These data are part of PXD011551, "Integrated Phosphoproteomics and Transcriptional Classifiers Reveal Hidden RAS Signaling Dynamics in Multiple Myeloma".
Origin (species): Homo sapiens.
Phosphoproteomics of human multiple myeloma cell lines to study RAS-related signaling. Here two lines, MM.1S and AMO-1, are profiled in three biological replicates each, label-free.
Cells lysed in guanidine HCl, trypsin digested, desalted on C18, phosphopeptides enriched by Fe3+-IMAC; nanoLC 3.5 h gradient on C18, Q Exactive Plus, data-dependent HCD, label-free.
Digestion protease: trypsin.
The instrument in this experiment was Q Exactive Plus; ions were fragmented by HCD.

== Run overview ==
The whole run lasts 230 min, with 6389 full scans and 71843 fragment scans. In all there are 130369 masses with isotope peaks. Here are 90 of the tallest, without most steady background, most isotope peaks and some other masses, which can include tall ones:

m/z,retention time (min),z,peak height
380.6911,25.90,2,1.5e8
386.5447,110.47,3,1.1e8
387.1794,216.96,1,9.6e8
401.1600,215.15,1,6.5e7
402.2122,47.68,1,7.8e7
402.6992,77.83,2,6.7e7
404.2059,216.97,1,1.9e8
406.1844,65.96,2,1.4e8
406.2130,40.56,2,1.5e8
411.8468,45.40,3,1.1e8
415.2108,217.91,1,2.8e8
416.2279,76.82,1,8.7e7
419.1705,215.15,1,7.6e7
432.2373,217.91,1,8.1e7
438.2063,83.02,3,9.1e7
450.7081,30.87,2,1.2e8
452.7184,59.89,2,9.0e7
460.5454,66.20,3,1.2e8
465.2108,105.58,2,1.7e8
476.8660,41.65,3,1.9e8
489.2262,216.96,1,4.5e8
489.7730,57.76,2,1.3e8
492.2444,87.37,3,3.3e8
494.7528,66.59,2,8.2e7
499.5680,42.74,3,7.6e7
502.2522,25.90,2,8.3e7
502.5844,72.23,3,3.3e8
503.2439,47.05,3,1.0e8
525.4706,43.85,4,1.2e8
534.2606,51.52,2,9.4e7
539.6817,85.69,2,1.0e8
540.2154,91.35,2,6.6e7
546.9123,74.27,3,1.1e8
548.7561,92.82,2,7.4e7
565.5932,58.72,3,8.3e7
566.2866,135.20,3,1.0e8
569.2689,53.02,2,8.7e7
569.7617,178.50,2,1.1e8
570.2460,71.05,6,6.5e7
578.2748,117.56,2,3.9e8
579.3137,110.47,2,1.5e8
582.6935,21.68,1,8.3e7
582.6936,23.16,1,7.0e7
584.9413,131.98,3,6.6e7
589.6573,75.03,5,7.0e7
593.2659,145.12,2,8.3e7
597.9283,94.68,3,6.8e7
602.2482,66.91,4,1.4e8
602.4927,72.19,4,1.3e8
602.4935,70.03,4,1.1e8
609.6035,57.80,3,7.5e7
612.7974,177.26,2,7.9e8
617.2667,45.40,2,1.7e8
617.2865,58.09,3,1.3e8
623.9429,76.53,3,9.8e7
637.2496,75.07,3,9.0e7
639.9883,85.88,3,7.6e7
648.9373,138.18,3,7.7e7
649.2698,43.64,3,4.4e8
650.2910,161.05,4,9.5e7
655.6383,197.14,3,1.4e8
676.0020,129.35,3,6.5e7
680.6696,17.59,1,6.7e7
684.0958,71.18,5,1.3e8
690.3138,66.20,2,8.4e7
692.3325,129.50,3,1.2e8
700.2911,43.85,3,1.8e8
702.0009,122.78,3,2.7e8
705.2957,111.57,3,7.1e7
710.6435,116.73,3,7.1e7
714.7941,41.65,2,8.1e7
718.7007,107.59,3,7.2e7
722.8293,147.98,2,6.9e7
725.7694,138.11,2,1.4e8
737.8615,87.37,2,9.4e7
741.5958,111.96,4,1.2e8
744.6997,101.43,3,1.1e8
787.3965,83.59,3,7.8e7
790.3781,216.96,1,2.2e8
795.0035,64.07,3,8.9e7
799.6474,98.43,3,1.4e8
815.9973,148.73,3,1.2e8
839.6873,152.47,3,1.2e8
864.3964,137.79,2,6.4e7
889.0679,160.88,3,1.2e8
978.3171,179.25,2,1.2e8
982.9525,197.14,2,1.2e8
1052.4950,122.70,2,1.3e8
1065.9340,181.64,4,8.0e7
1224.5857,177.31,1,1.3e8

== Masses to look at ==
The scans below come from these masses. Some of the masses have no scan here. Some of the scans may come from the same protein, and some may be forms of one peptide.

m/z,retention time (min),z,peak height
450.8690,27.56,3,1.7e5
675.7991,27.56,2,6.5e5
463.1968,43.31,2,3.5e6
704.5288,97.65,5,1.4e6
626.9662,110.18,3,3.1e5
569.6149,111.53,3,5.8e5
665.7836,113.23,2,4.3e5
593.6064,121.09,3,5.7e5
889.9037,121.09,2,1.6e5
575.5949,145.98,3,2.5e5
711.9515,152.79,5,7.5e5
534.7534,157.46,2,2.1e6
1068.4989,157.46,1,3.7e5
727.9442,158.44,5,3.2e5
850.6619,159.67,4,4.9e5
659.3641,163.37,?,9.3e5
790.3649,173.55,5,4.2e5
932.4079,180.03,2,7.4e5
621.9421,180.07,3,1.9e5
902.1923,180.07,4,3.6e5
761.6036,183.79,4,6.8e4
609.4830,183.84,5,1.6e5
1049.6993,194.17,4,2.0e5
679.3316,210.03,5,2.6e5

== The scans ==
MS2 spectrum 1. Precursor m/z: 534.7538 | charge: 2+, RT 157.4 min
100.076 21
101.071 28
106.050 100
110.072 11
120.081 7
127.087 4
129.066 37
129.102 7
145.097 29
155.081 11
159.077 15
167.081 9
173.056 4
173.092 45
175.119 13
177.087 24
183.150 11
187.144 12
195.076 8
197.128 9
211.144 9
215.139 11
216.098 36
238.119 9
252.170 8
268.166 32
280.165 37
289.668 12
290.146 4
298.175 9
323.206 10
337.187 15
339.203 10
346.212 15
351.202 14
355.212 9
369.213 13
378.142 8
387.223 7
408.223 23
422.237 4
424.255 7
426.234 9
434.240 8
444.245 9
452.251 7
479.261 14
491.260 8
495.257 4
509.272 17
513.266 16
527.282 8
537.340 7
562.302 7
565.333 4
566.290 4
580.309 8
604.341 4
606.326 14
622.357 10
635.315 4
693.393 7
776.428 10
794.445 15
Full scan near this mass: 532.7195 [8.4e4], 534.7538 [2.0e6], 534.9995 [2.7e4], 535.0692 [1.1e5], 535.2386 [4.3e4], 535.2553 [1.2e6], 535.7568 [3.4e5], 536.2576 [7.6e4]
What each peak is:
106.050,y1+ +S
177.087,y2+ +A
444.245,y5+ +PLG
173.092,b2+ +AT
387.223,b4+ +LT
159.077,y2-H2O+
216.098,y3-H2O+
426.234,y5-H2O+
513.266,y6-H3PO4+
155.081,b2-H2O+
268.166,b3-H2O+
369.213,b4-H2O+
527.282,b6-H3PO4+
794.445,b9-H3PO4+
145.097,a2+
101.071,GA-CO internal
129.066,GA internal
183.150,PL-CO internal
187.144,TL-CO internal
197.128,TL-H2O internal
211.144,PL internal
215.139,TL internal
339.203,PLGA internal
378.142,S(ph)PL internal
Proposed peptide: ATLTAS(ph)PLGAS [0.95]

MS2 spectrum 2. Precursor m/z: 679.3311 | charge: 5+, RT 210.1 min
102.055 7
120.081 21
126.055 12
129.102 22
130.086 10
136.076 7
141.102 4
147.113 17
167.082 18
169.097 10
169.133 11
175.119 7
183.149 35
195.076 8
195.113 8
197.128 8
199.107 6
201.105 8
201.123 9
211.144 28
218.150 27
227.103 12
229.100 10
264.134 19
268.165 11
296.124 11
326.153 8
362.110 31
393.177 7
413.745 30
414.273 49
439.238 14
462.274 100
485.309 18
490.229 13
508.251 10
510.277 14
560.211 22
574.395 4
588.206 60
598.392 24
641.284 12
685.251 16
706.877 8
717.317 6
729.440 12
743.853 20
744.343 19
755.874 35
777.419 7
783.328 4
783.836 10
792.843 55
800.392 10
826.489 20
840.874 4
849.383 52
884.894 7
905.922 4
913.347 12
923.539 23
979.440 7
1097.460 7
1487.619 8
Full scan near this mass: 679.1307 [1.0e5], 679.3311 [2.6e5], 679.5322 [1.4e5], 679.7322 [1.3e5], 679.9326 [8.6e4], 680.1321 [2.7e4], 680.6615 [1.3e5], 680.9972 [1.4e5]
What each peak is:
147.113,y1+ +K
218.150,y2+ +A
414.273,y4+ +PV
485.309,y5+ +A
598.392,y6+ +L
729.440,y7+ +M
826.489,y8+ +P
413.745,y8++
923.539,y9+ +P
462.274,y9++
755.874,y14++
211.144,b2+ +IP
439.238,b4+ +PM
849.383,b15++
905.922,b16++ +L
129.102,y1-H2O+
130.086,y1-NH3+
201.123,y2-NH3+
706.877,y14-H3PO4++
800.392,b15-H3PO4++
840.874,b15-NH3++
183.149,a2+
141.102,AP-CO internal
169.097,AP internal
169.133,PV-CO internal
195.113,PP internal
197.128,PV internal
199.107,PE-CO internal
201.105,PM-CO internal
227.103,PE internal
229.100,PM internal
268.165,APV internal
326.153,PPM internal
362.110,PPS(ph) internal
510.277,PPMLA internal
588.206,PPS(ph)PE internal
102.055,imm. E
Proposed peptide: IPPMLS(ph)PVHVQDSTDLAPPS(ph)PEPPMLAPVAK isolated at M+1 [0.75]; or IPPMLSPVHVQDS(ph)TDLAPPS(ph)PEPPMLAPVAK isolated at M+1 [0.10]
The doubt is over which residue is modified.

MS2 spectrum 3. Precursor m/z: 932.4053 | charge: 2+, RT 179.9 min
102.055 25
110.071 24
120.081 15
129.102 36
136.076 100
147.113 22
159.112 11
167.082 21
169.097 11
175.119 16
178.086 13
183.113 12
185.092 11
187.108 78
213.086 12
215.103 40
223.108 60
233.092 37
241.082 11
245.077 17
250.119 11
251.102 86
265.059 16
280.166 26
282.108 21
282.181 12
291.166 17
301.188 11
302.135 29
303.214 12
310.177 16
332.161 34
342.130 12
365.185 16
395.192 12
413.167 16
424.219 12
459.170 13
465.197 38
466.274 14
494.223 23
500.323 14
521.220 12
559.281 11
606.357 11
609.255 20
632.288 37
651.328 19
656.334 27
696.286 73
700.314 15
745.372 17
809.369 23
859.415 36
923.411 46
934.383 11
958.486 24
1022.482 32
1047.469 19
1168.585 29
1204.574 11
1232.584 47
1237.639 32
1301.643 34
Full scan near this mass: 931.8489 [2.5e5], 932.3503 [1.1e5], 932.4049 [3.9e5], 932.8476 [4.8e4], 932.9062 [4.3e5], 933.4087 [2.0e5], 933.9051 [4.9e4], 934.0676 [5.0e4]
What each peak is:
147.113,y1+ +K
365.185,y3+ +M(ox)A
494.223,y4+ +E
609.255,y5+ +D
696.286,y6+ +S
809.369,y7+ +I
923.411,y8+ +N
1022.482,y9+ +V
700.314,y12++ +PS(ph)I
251.102,b2+ +YS
465.197,b4+ +VD
129.102,y1-H2O+
301.188,y3-CH4SO+
632.288,y6-CH4SO+
745.372,y7-CH4SO+
859.415,y8-CH4SO+
958.486,y9-CH4SO+
559.281,y10-H2O++
1301.643,y12-H3PO4+
651.328,y12-H3PO4++
233.092,b2-H2O+
332.161,b3-H2O+
223.108,a2+
159.112,SV-CO internal
169.097,SV-H2O internal
185.092,DP-CO internal
187.108,SV internal
213.086,DP internal
215.103,VD internal
245.077,DE internal
265.059,PS(ph) internal
302.135,SVD internal
102.055,imm. E
136.076,imm. Y
Proposed peptide: YSVDPS(ph)IVNISDEM(ox)AK [0.99]

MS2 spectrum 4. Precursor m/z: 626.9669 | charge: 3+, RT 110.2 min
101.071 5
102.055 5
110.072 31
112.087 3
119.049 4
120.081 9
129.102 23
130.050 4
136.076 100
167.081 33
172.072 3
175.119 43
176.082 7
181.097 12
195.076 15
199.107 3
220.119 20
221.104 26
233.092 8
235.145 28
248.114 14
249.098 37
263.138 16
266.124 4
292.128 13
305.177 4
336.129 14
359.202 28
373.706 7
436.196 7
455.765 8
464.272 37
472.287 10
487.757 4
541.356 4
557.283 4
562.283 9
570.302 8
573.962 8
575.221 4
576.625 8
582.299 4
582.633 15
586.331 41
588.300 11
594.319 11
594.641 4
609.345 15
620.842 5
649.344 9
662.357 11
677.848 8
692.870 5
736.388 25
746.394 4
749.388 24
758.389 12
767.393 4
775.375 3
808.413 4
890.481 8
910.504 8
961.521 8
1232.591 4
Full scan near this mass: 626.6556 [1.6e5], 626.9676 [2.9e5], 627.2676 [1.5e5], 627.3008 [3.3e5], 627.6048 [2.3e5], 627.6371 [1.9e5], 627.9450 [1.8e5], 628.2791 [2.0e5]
What each peak is:
175.119,y1+ +R
541.356,y4+ +PLR
464.272,y8++
586.331,y10++ +PF
266.124,b2+ +QH
910.504,y8-NH3+
620.842,y11-H3PO4++
248.114,b2-H2O+
249.098,b2-NH3+
336.129,b3-NH3+
101.071,a1+
110.072,imm. H
112.087,imm. R-NH3
120.081,imm. F
Proposed peptide: QHSSTS(ph)PFPTSTPLRR [0.85]

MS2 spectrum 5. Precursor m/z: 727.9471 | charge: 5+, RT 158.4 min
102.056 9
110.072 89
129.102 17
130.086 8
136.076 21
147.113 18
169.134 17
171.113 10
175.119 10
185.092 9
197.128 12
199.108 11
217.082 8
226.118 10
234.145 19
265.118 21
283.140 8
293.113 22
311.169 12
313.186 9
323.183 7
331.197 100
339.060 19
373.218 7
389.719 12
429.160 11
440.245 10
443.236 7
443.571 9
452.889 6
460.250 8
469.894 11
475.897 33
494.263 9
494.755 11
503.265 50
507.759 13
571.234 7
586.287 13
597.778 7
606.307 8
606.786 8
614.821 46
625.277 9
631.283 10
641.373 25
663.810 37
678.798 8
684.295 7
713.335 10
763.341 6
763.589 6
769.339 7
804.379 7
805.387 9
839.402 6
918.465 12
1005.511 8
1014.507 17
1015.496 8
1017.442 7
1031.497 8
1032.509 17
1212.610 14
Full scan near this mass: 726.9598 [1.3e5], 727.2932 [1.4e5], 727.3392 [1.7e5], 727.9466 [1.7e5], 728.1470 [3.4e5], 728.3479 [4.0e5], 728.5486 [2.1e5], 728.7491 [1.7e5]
What each peak is:
147.113,y1+ +K
234.145,y2+ +S
331.197,y3+ +P
1014.507,y10+
507.759,y10++
1212.610,y12+ +PT
641.373,b6+
389.719,b7++ +H
440.245,b8++ +T
452.889,b12+++
1017.442,b27+++
129.102,y1-H2O+
130.086,y1-NH3+
313.186,y3-H2O+
503.265,b10-H3PO4++
713.335,b13-H3PO4++
805.387,b15-H3PO4++
171.113,GL internal
185.092,PS internal
199.108,TP internal
217.082,SE internal
265.118,TY internal
429.160,PSED internal
571.234,PSEDAA internal
102.056,imm. E
110.072,imm. H
136.076,imm. Y
Proposed peptide: RGLLSNHTGS(ph)PRS(ph)PSTTYLHTPTPSEDAAIPSK [0.70]; or RGLLSNHTGS(ph)PRSPS(ph)TTYLHTPTPSEDAAIPSK [0.05]
The doubt is over which residue is modified.

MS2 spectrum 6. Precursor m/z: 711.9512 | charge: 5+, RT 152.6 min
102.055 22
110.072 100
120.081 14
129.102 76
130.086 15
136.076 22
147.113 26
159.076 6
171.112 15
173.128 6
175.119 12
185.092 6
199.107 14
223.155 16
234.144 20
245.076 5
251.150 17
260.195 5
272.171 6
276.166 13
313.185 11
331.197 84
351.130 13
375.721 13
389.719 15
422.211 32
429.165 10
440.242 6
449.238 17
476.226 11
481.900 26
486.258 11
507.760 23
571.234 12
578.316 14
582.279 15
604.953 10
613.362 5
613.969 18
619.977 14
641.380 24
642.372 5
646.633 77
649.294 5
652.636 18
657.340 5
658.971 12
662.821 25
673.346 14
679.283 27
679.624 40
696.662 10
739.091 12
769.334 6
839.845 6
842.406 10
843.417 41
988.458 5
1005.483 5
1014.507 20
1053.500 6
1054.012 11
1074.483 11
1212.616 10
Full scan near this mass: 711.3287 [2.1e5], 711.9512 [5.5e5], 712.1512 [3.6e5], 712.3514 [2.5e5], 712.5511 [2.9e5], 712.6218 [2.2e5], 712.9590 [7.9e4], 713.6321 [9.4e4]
What each peak is:
147.113,y1+ +K
234.144,y2+ +S
331.197,y3+ +P
1014.507,y10+
507.760,y10++
1212.616,y12+ +PT
657.340,y13++ +T
641.380,b6+
389.719,b7++ +H
440.242,b8++ +T
481.900,b13+++
1053.500,b19++
129.102,y1-H2O+
130.086,y1-NH3+
313.185,y3-H2O+
673.346,b13-H3PO4++
988.458,b18-NH3++
429.165,PSED internal
571.234,PSEDAA internal
102.055,imm. E
110.072,imm. H
136.076,imm. Y
Proposed peptide: RGLLSNHTGSPRS(ph)PSTTYLHTPTPSEDAAIPSK [0.35]; or RGLLSNHTGS(ph)PRSPSTTYLHTPTPSEDAAIPSK [0.30]; or RGLLSNHTGSPRSPSTTY(ph)LHTPTPSEDAAIPSK [0.10]
The doubt is over which residue is modified.

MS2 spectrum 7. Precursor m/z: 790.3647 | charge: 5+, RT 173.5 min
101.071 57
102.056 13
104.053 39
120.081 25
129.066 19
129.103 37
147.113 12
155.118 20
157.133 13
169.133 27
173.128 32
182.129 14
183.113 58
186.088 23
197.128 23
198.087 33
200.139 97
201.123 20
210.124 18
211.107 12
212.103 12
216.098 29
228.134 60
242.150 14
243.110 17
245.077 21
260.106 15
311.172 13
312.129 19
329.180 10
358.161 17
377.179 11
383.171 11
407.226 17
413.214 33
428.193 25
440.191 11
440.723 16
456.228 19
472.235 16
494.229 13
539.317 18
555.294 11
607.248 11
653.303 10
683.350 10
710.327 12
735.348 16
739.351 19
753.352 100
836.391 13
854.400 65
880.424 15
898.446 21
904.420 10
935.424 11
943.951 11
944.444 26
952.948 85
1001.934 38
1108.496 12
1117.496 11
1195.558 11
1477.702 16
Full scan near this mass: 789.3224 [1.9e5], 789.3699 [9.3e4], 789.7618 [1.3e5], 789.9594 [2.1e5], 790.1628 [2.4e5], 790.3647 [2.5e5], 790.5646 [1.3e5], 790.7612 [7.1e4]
What each peak is:
147.113,y1+ +K
1117.496,y21++
243.110,b2+ +QN
472.235,b8++
1195.558,b22++
129.103,y1-H2O+
201.123,y4-NH3++
1108.496,y21-H2O++
440.191,b4-H2O+
735.348,b13-NH3++
101.071,a1+
102.056,imm. E
Proposed peptide: QNQSRESLEQAQSRASWASSTGYWGEDSEGDTGTIK isolated at M+1 [0.60]

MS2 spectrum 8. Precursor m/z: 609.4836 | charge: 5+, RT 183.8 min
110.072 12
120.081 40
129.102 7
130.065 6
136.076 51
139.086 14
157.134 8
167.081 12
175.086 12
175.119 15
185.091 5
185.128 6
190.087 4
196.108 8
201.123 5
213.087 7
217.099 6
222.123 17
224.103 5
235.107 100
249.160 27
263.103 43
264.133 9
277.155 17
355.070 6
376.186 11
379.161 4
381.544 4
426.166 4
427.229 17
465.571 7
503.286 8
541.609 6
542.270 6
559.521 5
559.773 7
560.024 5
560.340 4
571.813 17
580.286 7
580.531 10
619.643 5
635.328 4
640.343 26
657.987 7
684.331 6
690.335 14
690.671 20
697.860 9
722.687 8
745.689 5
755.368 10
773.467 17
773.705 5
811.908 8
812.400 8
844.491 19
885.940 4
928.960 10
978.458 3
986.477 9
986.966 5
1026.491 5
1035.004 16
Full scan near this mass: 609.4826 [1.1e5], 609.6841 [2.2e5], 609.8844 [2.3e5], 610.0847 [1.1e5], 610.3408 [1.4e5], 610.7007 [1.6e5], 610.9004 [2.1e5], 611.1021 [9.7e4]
What each peak is:
175.119,y1+ +R
635.328,y5+
503.286,y8++ +LTR
571.813,y9++ +H
381.544,y9+++
640.343,y10++ +H
427.229,y10+++
697.860,y11++ +D
465.571,y11+++
755.368,y12++ +D
811.908,y13++ +L
541.609,y13+++
928.960,y15++ +SF
619.643,y15+++
986.477,y16++ +D
657.987,y16+++
1035.004,y17++ +P
690.335,y17+++
722.687,y18+++ +P
263.103,b2+ +DF
426.166,b3+ +Y
1026.491,y17-NH3++
235.107,a2+
157.134,LA-CO internal
185.091,PD-CO internal
185.128,LA internal
213.087,PD internal
249.160,YL-CO internal
277.155,YL internal
376.186,FLD internal
110.072,imm. H
120.081,imm. F
136.076,imm. Y
690.671,y17+++ M+1
Proposed peptide: DFYLATS(ph)PPDSFLDDHHLTRPHPER [0.85]; or DFYLAT(ph)SPPDSFLDDHHLTRPHPER [0.15]
The doubt is over which residue is modified.

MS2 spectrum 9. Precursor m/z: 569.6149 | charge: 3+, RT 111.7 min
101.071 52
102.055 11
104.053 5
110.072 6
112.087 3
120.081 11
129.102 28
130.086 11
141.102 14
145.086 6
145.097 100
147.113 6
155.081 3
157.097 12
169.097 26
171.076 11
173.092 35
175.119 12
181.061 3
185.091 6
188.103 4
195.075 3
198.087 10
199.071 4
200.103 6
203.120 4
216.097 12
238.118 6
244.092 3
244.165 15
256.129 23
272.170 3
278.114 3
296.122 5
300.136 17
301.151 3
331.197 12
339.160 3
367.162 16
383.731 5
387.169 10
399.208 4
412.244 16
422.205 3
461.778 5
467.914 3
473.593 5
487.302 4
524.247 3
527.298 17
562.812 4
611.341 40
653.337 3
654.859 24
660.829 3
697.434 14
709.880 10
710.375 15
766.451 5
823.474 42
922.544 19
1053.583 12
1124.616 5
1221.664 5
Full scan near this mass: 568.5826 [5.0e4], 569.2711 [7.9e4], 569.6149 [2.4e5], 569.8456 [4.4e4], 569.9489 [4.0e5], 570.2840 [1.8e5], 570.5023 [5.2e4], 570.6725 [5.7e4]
What each peak is:
147.113,y1+ +K
244.165,y2+ +P
331.197,y3+ +S
487.302,y4+ +R
697.434,y6+ +PI
173.092,b2+ +TA
301.151,b3+ +Q
129.102,y1-H2O+
130.086,y1-NH3+
157.097,y3-H2O++
766.451,y7-H3PO4+
383.731,y7-H3PO4++
823.474,y8-H3PO4+
412.244,y8-H3PO4++
922.544,y9-H3PO4+
461.778,y9-H3PO4++
1053.583,y10-H3PO4+
527.298,y10-H3PO4++
1124.616,y11-H3PO4+
562.812,y11-H3PO4++
1221.664,y12-H3PO4+
611.341,y12-H3PO4++
654.859,y13-H3PO4++
155.081,b2-H2O+
145.097,a2+
141.102,PA-CO internal
169.097,PA internal
185.091,SP internal
188.103,QS-CO internal
198.087,QS-H2O internal
200.103,AQ internal
216.097,QS internal
238.118,SPA-H2O internal
256.129,SPA internal
300.136,PAM internal
387.169,SPAM internal
399.208,PAMV internal
101.071,imm. Q
104.053,imm. M
112.087,imm. R-NH3
Proposed peptide: TAQSPAMVGS(ph)PIRSPK [0.99]

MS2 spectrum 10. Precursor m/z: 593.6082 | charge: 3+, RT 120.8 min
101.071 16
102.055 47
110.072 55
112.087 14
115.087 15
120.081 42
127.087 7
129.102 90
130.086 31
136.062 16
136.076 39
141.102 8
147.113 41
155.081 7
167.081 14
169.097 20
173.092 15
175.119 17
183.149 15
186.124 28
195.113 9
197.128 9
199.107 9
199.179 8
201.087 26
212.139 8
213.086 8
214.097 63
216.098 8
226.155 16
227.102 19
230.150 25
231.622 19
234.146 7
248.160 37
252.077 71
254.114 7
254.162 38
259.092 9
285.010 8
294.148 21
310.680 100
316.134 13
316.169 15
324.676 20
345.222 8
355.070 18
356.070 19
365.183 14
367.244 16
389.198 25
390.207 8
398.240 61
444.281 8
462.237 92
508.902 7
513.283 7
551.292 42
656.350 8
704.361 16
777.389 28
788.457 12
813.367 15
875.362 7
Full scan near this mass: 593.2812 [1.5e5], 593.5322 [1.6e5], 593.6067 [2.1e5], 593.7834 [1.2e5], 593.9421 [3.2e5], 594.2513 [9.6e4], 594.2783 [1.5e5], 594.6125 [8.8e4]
What each peak is:
147.113,y1+ +K
294.148,y2+ +M(ox)
365.183,y3+ +A
462.237,y4+ +P
231.622,y4++
704.361,y6+ +EL
254.162,b2+ +RP
367.244,b3+ +L
875.362,b7+
129.102,y1-H2O+
130.086,y1-NH3+
230.150,y2-CH4SO+
398.240,y4-CH4SO+
175.119,b3-H2O++
551.292,b5-H3PO4+
316.134,b5-H2O++
324.676,b6-H3PO4++
777.389,b7-H3PO4+
389.198,b7-H3PO4++
102.055,imm. E
112.087,imm. R-NH3
Proposed peptide: RPLDS(ph)PEAEELPAM(ox)K [0.99]

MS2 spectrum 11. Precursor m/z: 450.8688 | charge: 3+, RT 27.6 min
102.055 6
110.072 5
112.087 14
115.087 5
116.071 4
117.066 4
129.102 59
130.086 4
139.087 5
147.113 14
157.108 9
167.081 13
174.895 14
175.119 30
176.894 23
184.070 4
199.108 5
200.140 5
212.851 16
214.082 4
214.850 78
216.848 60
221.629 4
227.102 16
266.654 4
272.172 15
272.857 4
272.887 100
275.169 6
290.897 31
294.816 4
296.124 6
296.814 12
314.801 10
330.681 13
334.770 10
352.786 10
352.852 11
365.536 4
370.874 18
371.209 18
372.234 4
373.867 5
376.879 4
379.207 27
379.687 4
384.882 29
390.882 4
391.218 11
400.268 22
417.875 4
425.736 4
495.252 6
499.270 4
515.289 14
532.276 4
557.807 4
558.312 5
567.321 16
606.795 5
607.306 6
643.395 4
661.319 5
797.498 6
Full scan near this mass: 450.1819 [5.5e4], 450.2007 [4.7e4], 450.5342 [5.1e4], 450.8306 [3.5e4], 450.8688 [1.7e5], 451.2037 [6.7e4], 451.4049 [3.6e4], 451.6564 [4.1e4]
What each peak is:
147.113,y1+ +K
275.169,y3+ +AG
532.276,y6+ +GEA
661.319,y7+ +E
379.687,y8++ +P
200.140,b2+ +KA
184.070,b3++ +S(ph)
129.102,y1-H2O+
130.086,y1-NH3+
495.252,b5-H3PO4+
102.055,imm. E
Proposed peptide: KAS(ph)PEPEGEAAGK [0.90]

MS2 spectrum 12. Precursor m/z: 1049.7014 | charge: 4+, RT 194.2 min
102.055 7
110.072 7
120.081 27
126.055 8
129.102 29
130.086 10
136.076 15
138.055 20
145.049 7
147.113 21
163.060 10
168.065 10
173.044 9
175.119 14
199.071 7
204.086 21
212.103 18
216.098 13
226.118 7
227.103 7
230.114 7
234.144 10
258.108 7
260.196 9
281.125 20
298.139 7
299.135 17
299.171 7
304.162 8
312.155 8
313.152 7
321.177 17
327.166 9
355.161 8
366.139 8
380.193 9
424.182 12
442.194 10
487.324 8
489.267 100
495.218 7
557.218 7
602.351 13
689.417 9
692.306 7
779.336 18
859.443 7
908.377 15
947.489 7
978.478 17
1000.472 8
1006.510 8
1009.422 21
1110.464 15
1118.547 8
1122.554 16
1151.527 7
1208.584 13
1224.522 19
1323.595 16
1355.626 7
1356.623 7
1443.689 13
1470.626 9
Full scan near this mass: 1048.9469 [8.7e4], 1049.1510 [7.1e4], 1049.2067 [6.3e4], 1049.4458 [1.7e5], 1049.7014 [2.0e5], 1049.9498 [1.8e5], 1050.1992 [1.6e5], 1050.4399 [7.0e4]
What each peak is:
175.119,y1+ +R
304.162,y2+ +E
692.306,y5+ +C(cam)EV
779.336,y6+ +S
908.377,y7+ +E
1009.422,y8+ +T
1110.464,y9+ +T
1224.522,y10+ +N
1323.595,y11+ +V
1470.626,y12+ +F
1356.623,y23++
226.118,b2+ +QP
313.152,b3+ +S
1208.584,y21-H2O++
424.182,b4-NH3+
495.218,b5-NH3+
216.098,TGG internal
281.125,PNS-H2O internal
299.135,PNS internal
102.055,imm. E
120.081,imm. F
136.076,imm. Y
Proposed peptide: QPSQADTGGDDS(ph)DEDYEKVPLPNSVFVNTTESC(cam)EVER isolated at M+1 [0.35]; or QPSQADTGGDDSDEDYEKVPLPNS(ph)VFVNTTESC(cam)EVER isolated at M+1 [0.30]; or QPSQADT(ph)GGDDSDEDYEKVPLPNSVFVNTTESC(cam)EVER isolated at M+1 [0.20]; or QPSQADTGGDDSDEDY(ph)EKVPLPNSVFVNTTESC(cam)EVER isolated at M+1 [0.05]
The doubt is over which residue is modified.

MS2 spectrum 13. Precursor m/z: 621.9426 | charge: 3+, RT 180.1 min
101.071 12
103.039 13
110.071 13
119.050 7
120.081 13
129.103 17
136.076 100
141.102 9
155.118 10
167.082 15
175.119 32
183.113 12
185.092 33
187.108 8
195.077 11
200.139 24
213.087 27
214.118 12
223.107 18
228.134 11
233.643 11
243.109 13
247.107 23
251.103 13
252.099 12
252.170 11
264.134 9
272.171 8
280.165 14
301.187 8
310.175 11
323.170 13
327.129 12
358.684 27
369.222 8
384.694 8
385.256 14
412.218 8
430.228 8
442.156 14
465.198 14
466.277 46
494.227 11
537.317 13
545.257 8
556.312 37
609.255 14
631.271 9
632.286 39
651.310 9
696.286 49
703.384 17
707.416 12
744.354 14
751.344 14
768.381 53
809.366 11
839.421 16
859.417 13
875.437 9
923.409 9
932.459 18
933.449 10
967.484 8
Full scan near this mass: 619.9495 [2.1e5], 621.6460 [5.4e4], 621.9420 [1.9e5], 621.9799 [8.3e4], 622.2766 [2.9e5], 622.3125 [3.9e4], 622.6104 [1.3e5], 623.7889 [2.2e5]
Same neutral mass as scan 3, in a different charge state and at about the same time. Recurring here: scan 3's b2+, b4+, y4+, y5+, y6+, y7+ and y8+.
What each peak is:
494.227,y4+
609.255,y5+ +D
696.286,y6+ +S
809.366,y7+ +I
923.409,y8+ +N
251.103,b2+ +YS
465.198,b4+ +VD
129.103,y1-H2O+
200.139,y2-H2O+
301.187,y3-CH4SO+
430.228,y4-CH4SO+
545.257,y5-CH4SO+
632.286,y6-CH4SO+
859.417,y8-CH4SO+
631.271,b6-H3PO4+
744.354,b7-H3PO4+
223.107,a2+
136.076,imm. Y
Proposed peptide: YSVDPS(ph)IVNISDEM(ox)AK [0.99]

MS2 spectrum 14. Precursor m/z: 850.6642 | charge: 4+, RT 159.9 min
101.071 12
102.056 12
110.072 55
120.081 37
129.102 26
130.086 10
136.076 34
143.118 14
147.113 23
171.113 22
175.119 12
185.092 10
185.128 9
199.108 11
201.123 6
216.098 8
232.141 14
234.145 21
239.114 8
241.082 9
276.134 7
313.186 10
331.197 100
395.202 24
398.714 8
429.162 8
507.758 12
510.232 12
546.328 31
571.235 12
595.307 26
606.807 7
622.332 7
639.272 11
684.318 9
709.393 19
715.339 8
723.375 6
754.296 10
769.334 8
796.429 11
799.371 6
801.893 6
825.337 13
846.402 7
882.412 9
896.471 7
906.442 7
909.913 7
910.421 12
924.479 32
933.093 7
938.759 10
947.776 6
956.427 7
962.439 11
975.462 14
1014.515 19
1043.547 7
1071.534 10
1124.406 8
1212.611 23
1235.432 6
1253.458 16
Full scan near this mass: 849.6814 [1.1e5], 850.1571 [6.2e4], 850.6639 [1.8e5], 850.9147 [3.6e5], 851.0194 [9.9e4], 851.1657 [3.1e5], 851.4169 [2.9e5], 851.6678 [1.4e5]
What each peak is:
147.113,y1+ +K
234.145,y2+ +S
331.197,y3+ +P
1014.515,y10+
507.758,y10++
1212.611,y12+ +PT
606.807,y12++
171.113,b2+ +GL
622.332,b6+
723.375,b7+ +T
975.462,b18++
938.759,b26+++
962.439,b27+++ +A
129.102,y1-H2O+
130.086,y1-NH3+
313.186,y3-H2O+
595.307,b12-H3PO4++
684.318,b13-NH3++
909.913,b17-H2O++
143.118,a2+
846.402,precursor-NH3++++
185.092,SP internal
185.128,AI internal
199.108,TP internal
201.123,LS internal
239.114,HT internal
429.162,PSED internal
571.235,PSEDAA internal
102.056,imm. E
110.072,imm. H
136.076,imm. Y
910.421,b17-H2O++ M+1
Proposed peptide: GLLSNHTGSPRS(ph)PSTTYLHTPTPSEDAAIPSK [0.50]; or GLLSNHTGS(ph)PRSPSTTYLHTPTPSEDAAIPSK [0.30]
The doubt is over which residue is modified.

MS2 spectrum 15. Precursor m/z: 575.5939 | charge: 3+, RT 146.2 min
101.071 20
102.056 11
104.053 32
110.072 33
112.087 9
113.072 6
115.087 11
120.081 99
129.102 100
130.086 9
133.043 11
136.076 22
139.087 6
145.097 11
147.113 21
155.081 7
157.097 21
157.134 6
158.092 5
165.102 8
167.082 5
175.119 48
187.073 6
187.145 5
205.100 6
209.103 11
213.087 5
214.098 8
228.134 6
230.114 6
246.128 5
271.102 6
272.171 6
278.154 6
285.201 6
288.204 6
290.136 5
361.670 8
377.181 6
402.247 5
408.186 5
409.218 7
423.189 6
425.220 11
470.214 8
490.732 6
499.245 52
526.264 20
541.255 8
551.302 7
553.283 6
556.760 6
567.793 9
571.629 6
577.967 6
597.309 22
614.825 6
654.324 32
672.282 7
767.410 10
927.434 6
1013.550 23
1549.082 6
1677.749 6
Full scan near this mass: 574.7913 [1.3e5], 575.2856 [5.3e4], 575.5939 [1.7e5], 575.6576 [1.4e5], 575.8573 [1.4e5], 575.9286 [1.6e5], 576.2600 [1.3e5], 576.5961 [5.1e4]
What each peak is:
147.113,y1+ +K
278.154,y2+ +M
425.220,y3+ +F
553.283,y4+ +Q
654.324,y5+ +T
767.410,y6+ +I
927.434,y7+ +C(cam)
285.201,b2+ +RK
129.102,y1-H2O+
130.086,y1-NH3+
377.181,TQF internal
101.071,imm. Q
104.053,imm. M
112.087,imm. R-NH3
120.081,imm. F
133.043,imm. C(cam)
Proposed peptide: RKSAGS(ph)MC(cam)ITQFMK [0.50]; or RKS(ph)AGSMC(cam)ITQFMK [0.50]
The doubt is over which residue is modified.

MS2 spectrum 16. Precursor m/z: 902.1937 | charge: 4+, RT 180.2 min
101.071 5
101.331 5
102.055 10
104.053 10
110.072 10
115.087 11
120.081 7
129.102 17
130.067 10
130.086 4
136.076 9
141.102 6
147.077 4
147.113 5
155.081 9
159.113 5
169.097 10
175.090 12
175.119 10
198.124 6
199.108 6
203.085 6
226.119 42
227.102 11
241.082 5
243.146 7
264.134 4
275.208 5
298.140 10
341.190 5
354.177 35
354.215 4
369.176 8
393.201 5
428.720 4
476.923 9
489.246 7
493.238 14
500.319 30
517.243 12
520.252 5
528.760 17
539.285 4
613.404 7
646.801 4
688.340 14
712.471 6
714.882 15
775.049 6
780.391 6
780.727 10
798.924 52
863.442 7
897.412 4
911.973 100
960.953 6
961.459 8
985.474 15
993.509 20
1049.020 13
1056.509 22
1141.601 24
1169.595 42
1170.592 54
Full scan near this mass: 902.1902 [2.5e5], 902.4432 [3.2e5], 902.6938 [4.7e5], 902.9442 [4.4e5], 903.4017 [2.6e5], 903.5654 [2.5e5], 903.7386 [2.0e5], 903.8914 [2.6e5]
What each peak is:
175.119,y1+ +R
960.953,y18++
520.252,b4+
688.340,b6+ +PA
393.201,b7++ +P
428.720,b8++ +A
985.474,b9+ +E
493.238,b9++
1056.509,b10+ +A
528.760,b10++
1169.595,b11+ +L
341.190,y3-H3PO4+
714.882,y14-H3PO4++
798.924,y16-H3PO4++
863.442,y17-H3PO4++
911.973,y18-H3PO4++
993.509,y19-H3PO4++
1141.601,a11+
141.102,PA-CO internal
155.081,GP internal
169.097,PA internal
198.124,PQ-CO internal
199.108,EP-CO internal
226.119,PQ internal
227.102,EP internal
298.140,EPA internal
354.177,PQQ internal
369.176,APAE internal
517.243,PQQY internal
101.071,imm. Q
102.055,imm. E
120.081,imm. F
136.076,imm. Y
961.459,y18++ M+1
1170.592,b11+ M+1
Proposed peptide: SFREPAPAEALPQQYPEPAPAALC(cam)GPPPRAPS(ph)R [0.90]

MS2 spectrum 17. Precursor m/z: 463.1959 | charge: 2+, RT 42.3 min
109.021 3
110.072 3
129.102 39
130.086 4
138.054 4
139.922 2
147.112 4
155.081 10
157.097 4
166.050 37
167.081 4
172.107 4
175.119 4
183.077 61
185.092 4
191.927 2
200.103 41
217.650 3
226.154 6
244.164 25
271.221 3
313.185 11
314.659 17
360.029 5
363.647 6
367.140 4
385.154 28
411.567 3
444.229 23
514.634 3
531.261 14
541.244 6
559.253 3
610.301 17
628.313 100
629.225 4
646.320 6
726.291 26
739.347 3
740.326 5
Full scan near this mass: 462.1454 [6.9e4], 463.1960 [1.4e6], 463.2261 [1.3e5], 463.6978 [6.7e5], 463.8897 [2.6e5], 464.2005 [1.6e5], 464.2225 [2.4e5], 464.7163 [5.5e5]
What each peak is:
147.112,y1+ +K
244.164,y2+ +P
629.225,y5+ +SMS(ph)
726.291,y6+ +P
363.647,y6++
200.103,b2+ +AQ
129.102,y1-H2O+
130.086,y1-NH3+
226.154,y2-H2O+
313.185,y3-H3PO4+
444.229,y4-H3PO4+
531.261,y5-H3PO4+
628.313,y6-H3PO4+
314.659,y6-H3PO4++
183.077,b2-NH3+
172.107,a2+
157.097,PS-CO internal
167.081,PS-H2O internal
185.092,PS internal
Proposed peptide: AQPSMS(ph)PK [0.98]

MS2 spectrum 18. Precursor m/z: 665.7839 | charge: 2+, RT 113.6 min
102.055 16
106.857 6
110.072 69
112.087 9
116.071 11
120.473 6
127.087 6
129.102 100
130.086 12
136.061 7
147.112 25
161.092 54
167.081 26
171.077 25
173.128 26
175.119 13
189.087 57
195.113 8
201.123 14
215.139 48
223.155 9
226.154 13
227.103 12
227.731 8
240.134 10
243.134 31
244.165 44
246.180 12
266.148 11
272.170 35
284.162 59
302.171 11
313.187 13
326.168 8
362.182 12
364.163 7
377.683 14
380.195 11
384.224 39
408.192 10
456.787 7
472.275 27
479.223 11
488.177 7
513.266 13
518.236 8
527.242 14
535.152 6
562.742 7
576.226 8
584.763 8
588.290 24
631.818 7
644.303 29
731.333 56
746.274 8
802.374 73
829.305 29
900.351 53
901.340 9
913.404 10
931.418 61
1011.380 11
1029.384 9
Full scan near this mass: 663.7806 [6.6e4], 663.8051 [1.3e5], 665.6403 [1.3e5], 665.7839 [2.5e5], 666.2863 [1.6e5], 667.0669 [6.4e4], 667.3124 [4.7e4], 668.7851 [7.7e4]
What each peak is:
147.112,y1+ +K
244.165,y2+ +P
900.351,y8+
1029.384,y9+ +E
189.087,b2+ +TS
302.171,b3+ +L
129.102,y1-H2O+
130.086,y1-NH3+
226.154,y2-H2O+
313.187,y3-H3PO4+
384.224,y4-H3PO4+
513.266,y5-H3PO4+
644.303,y6-H3PO4+
731.333,y7-H3PO4+
802.374,y8-H3PO4+
931.418,y9-H3PO4+
1011.380,y9-H2O+
562.742,y10-H2O++
171.077,b2-H2O+
284.162,b3-H2O+
161.092,a2+
173.128,SL-CO internal
201.123,SL internal
215.139,LE-CO internal
243.134,LE internal
102.055,imm. E
Proposed peptide: TSLEASMEAS(ph)PK [0.99]

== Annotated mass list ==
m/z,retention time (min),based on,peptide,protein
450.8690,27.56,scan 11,KAS(ph)PEPEGEAAGK,IRF2BP1
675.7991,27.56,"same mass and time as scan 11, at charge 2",KAS(ph)PEPEGEAAGK,IRF2BP1
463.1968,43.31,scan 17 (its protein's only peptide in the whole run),AQPSMS(ph)PK,ZNF622 (rests on one peptide)
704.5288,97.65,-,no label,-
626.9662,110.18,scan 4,QHSSTS(ph)PFPTSTPLRR,CHAF1A
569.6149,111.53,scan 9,TAQSPAMVGS(ph)PIRSPK,TAF3
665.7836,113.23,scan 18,TSLEASMEAS(ph)PK,MAP7D3
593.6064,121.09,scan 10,RPLDS(ph)PEAEELPAM(ox)K,TAF3
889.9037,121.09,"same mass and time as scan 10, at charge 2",RPLDS(ph)PEAEELPAM(ox)K,TAF3
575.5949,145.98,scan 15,RKSAGS(ph)MC(cam)ITQFMK (site uncertain),CHAF1A
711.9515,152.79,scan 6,RGLLSNHTGSPRS(ph)PSTTYLHTPTPSEDAAIPSK (only a guess),"CHAF1A, if the peptide is right"
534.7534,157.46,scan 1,ATLTAS(ph)PLGAS,CHAF1A
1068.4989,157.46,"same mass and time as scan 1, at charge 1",ATLTAS(ph)PLGAS,CHAF1A
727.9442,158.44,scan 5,RGLLSNHTGS(ph)PRS(ph)PSTTYLHTPTPSEDAAIPSK (uncertain),"CHAF1A, if the peptide is right"
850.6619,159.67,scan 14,GLLSNHTGSPRS(ph)PSTTYLHTPTPSEDAAIPSK (only a guess),"CHAF1A, if the peptide is right"
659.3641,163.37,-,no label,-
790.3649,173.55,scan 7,QNQSRESLEQAQSRASWASSTGYWGEDSEGDTGTIK isolated at M+1 (uncertain),"RAPGEF2, if the peptide is right"
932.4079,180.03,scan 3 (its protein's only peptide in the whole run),YSVDPS(ph)IVNISDEM(ox)AK,SLC4A7 (or a close relative) (rests on one peptide)
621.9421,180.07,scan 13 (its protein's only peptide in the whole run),YSVDPS(ph)IVNISDEM(ox)AK,SLC4A7 (or a close relative) (rests on one peptide)
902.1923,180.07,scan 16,SFREPAPAEALPQQYPEPAPAALC(cam)GPPPRAPS(ph)R,IRF2BP1
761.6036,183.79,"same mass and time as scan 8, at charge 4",DFYLATS(ph)PPDSFLDDHHLTRPHPER (site uncertain),PRKAA1
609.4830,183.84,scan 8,DFYLATS(ph)PPDSFLDDHHLTRPHPER (site uncertain),PRKAA1
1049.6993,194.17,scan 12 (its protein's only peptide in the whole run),QPSQADTGGDDS(ph)DEDYEKVPLPNSVFVNTTESC(cam)EVER isolated at M+1 (site uncertain),SH3BP2 (rests on one peptide)
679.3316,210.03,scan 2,IPPMLS(ph)PVHVQDSTDLAPPS(ph)PEPPMLAPVAK isolated at M+1 (site uncertain),TAF3

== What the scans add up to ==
- Scans 1, 4 and 15: 3 peptides of Chromatin assembly factor 1 subunit A (CHAF1A, Q13111). These scans cover residues 305-320, 871-884 and 946-956 of its 956 residues. Scans 5, 6 and 14 may belong here too.
- Scans 2, 9 and 10: 3 peptides of Transcription initiation factor TFIID subunit 3 (TAF3, Q5VWG9). These scans cover residues 179-193, 224-254 and 288-303 of its 929 residues.
- Scans 11 and 16: 2 peptides of Interferon regulatory factor 2-binding protein 1 (IRF2BP1, Q8IU81). These scans cover residues 340-372 and 382-394 of its 584 residues.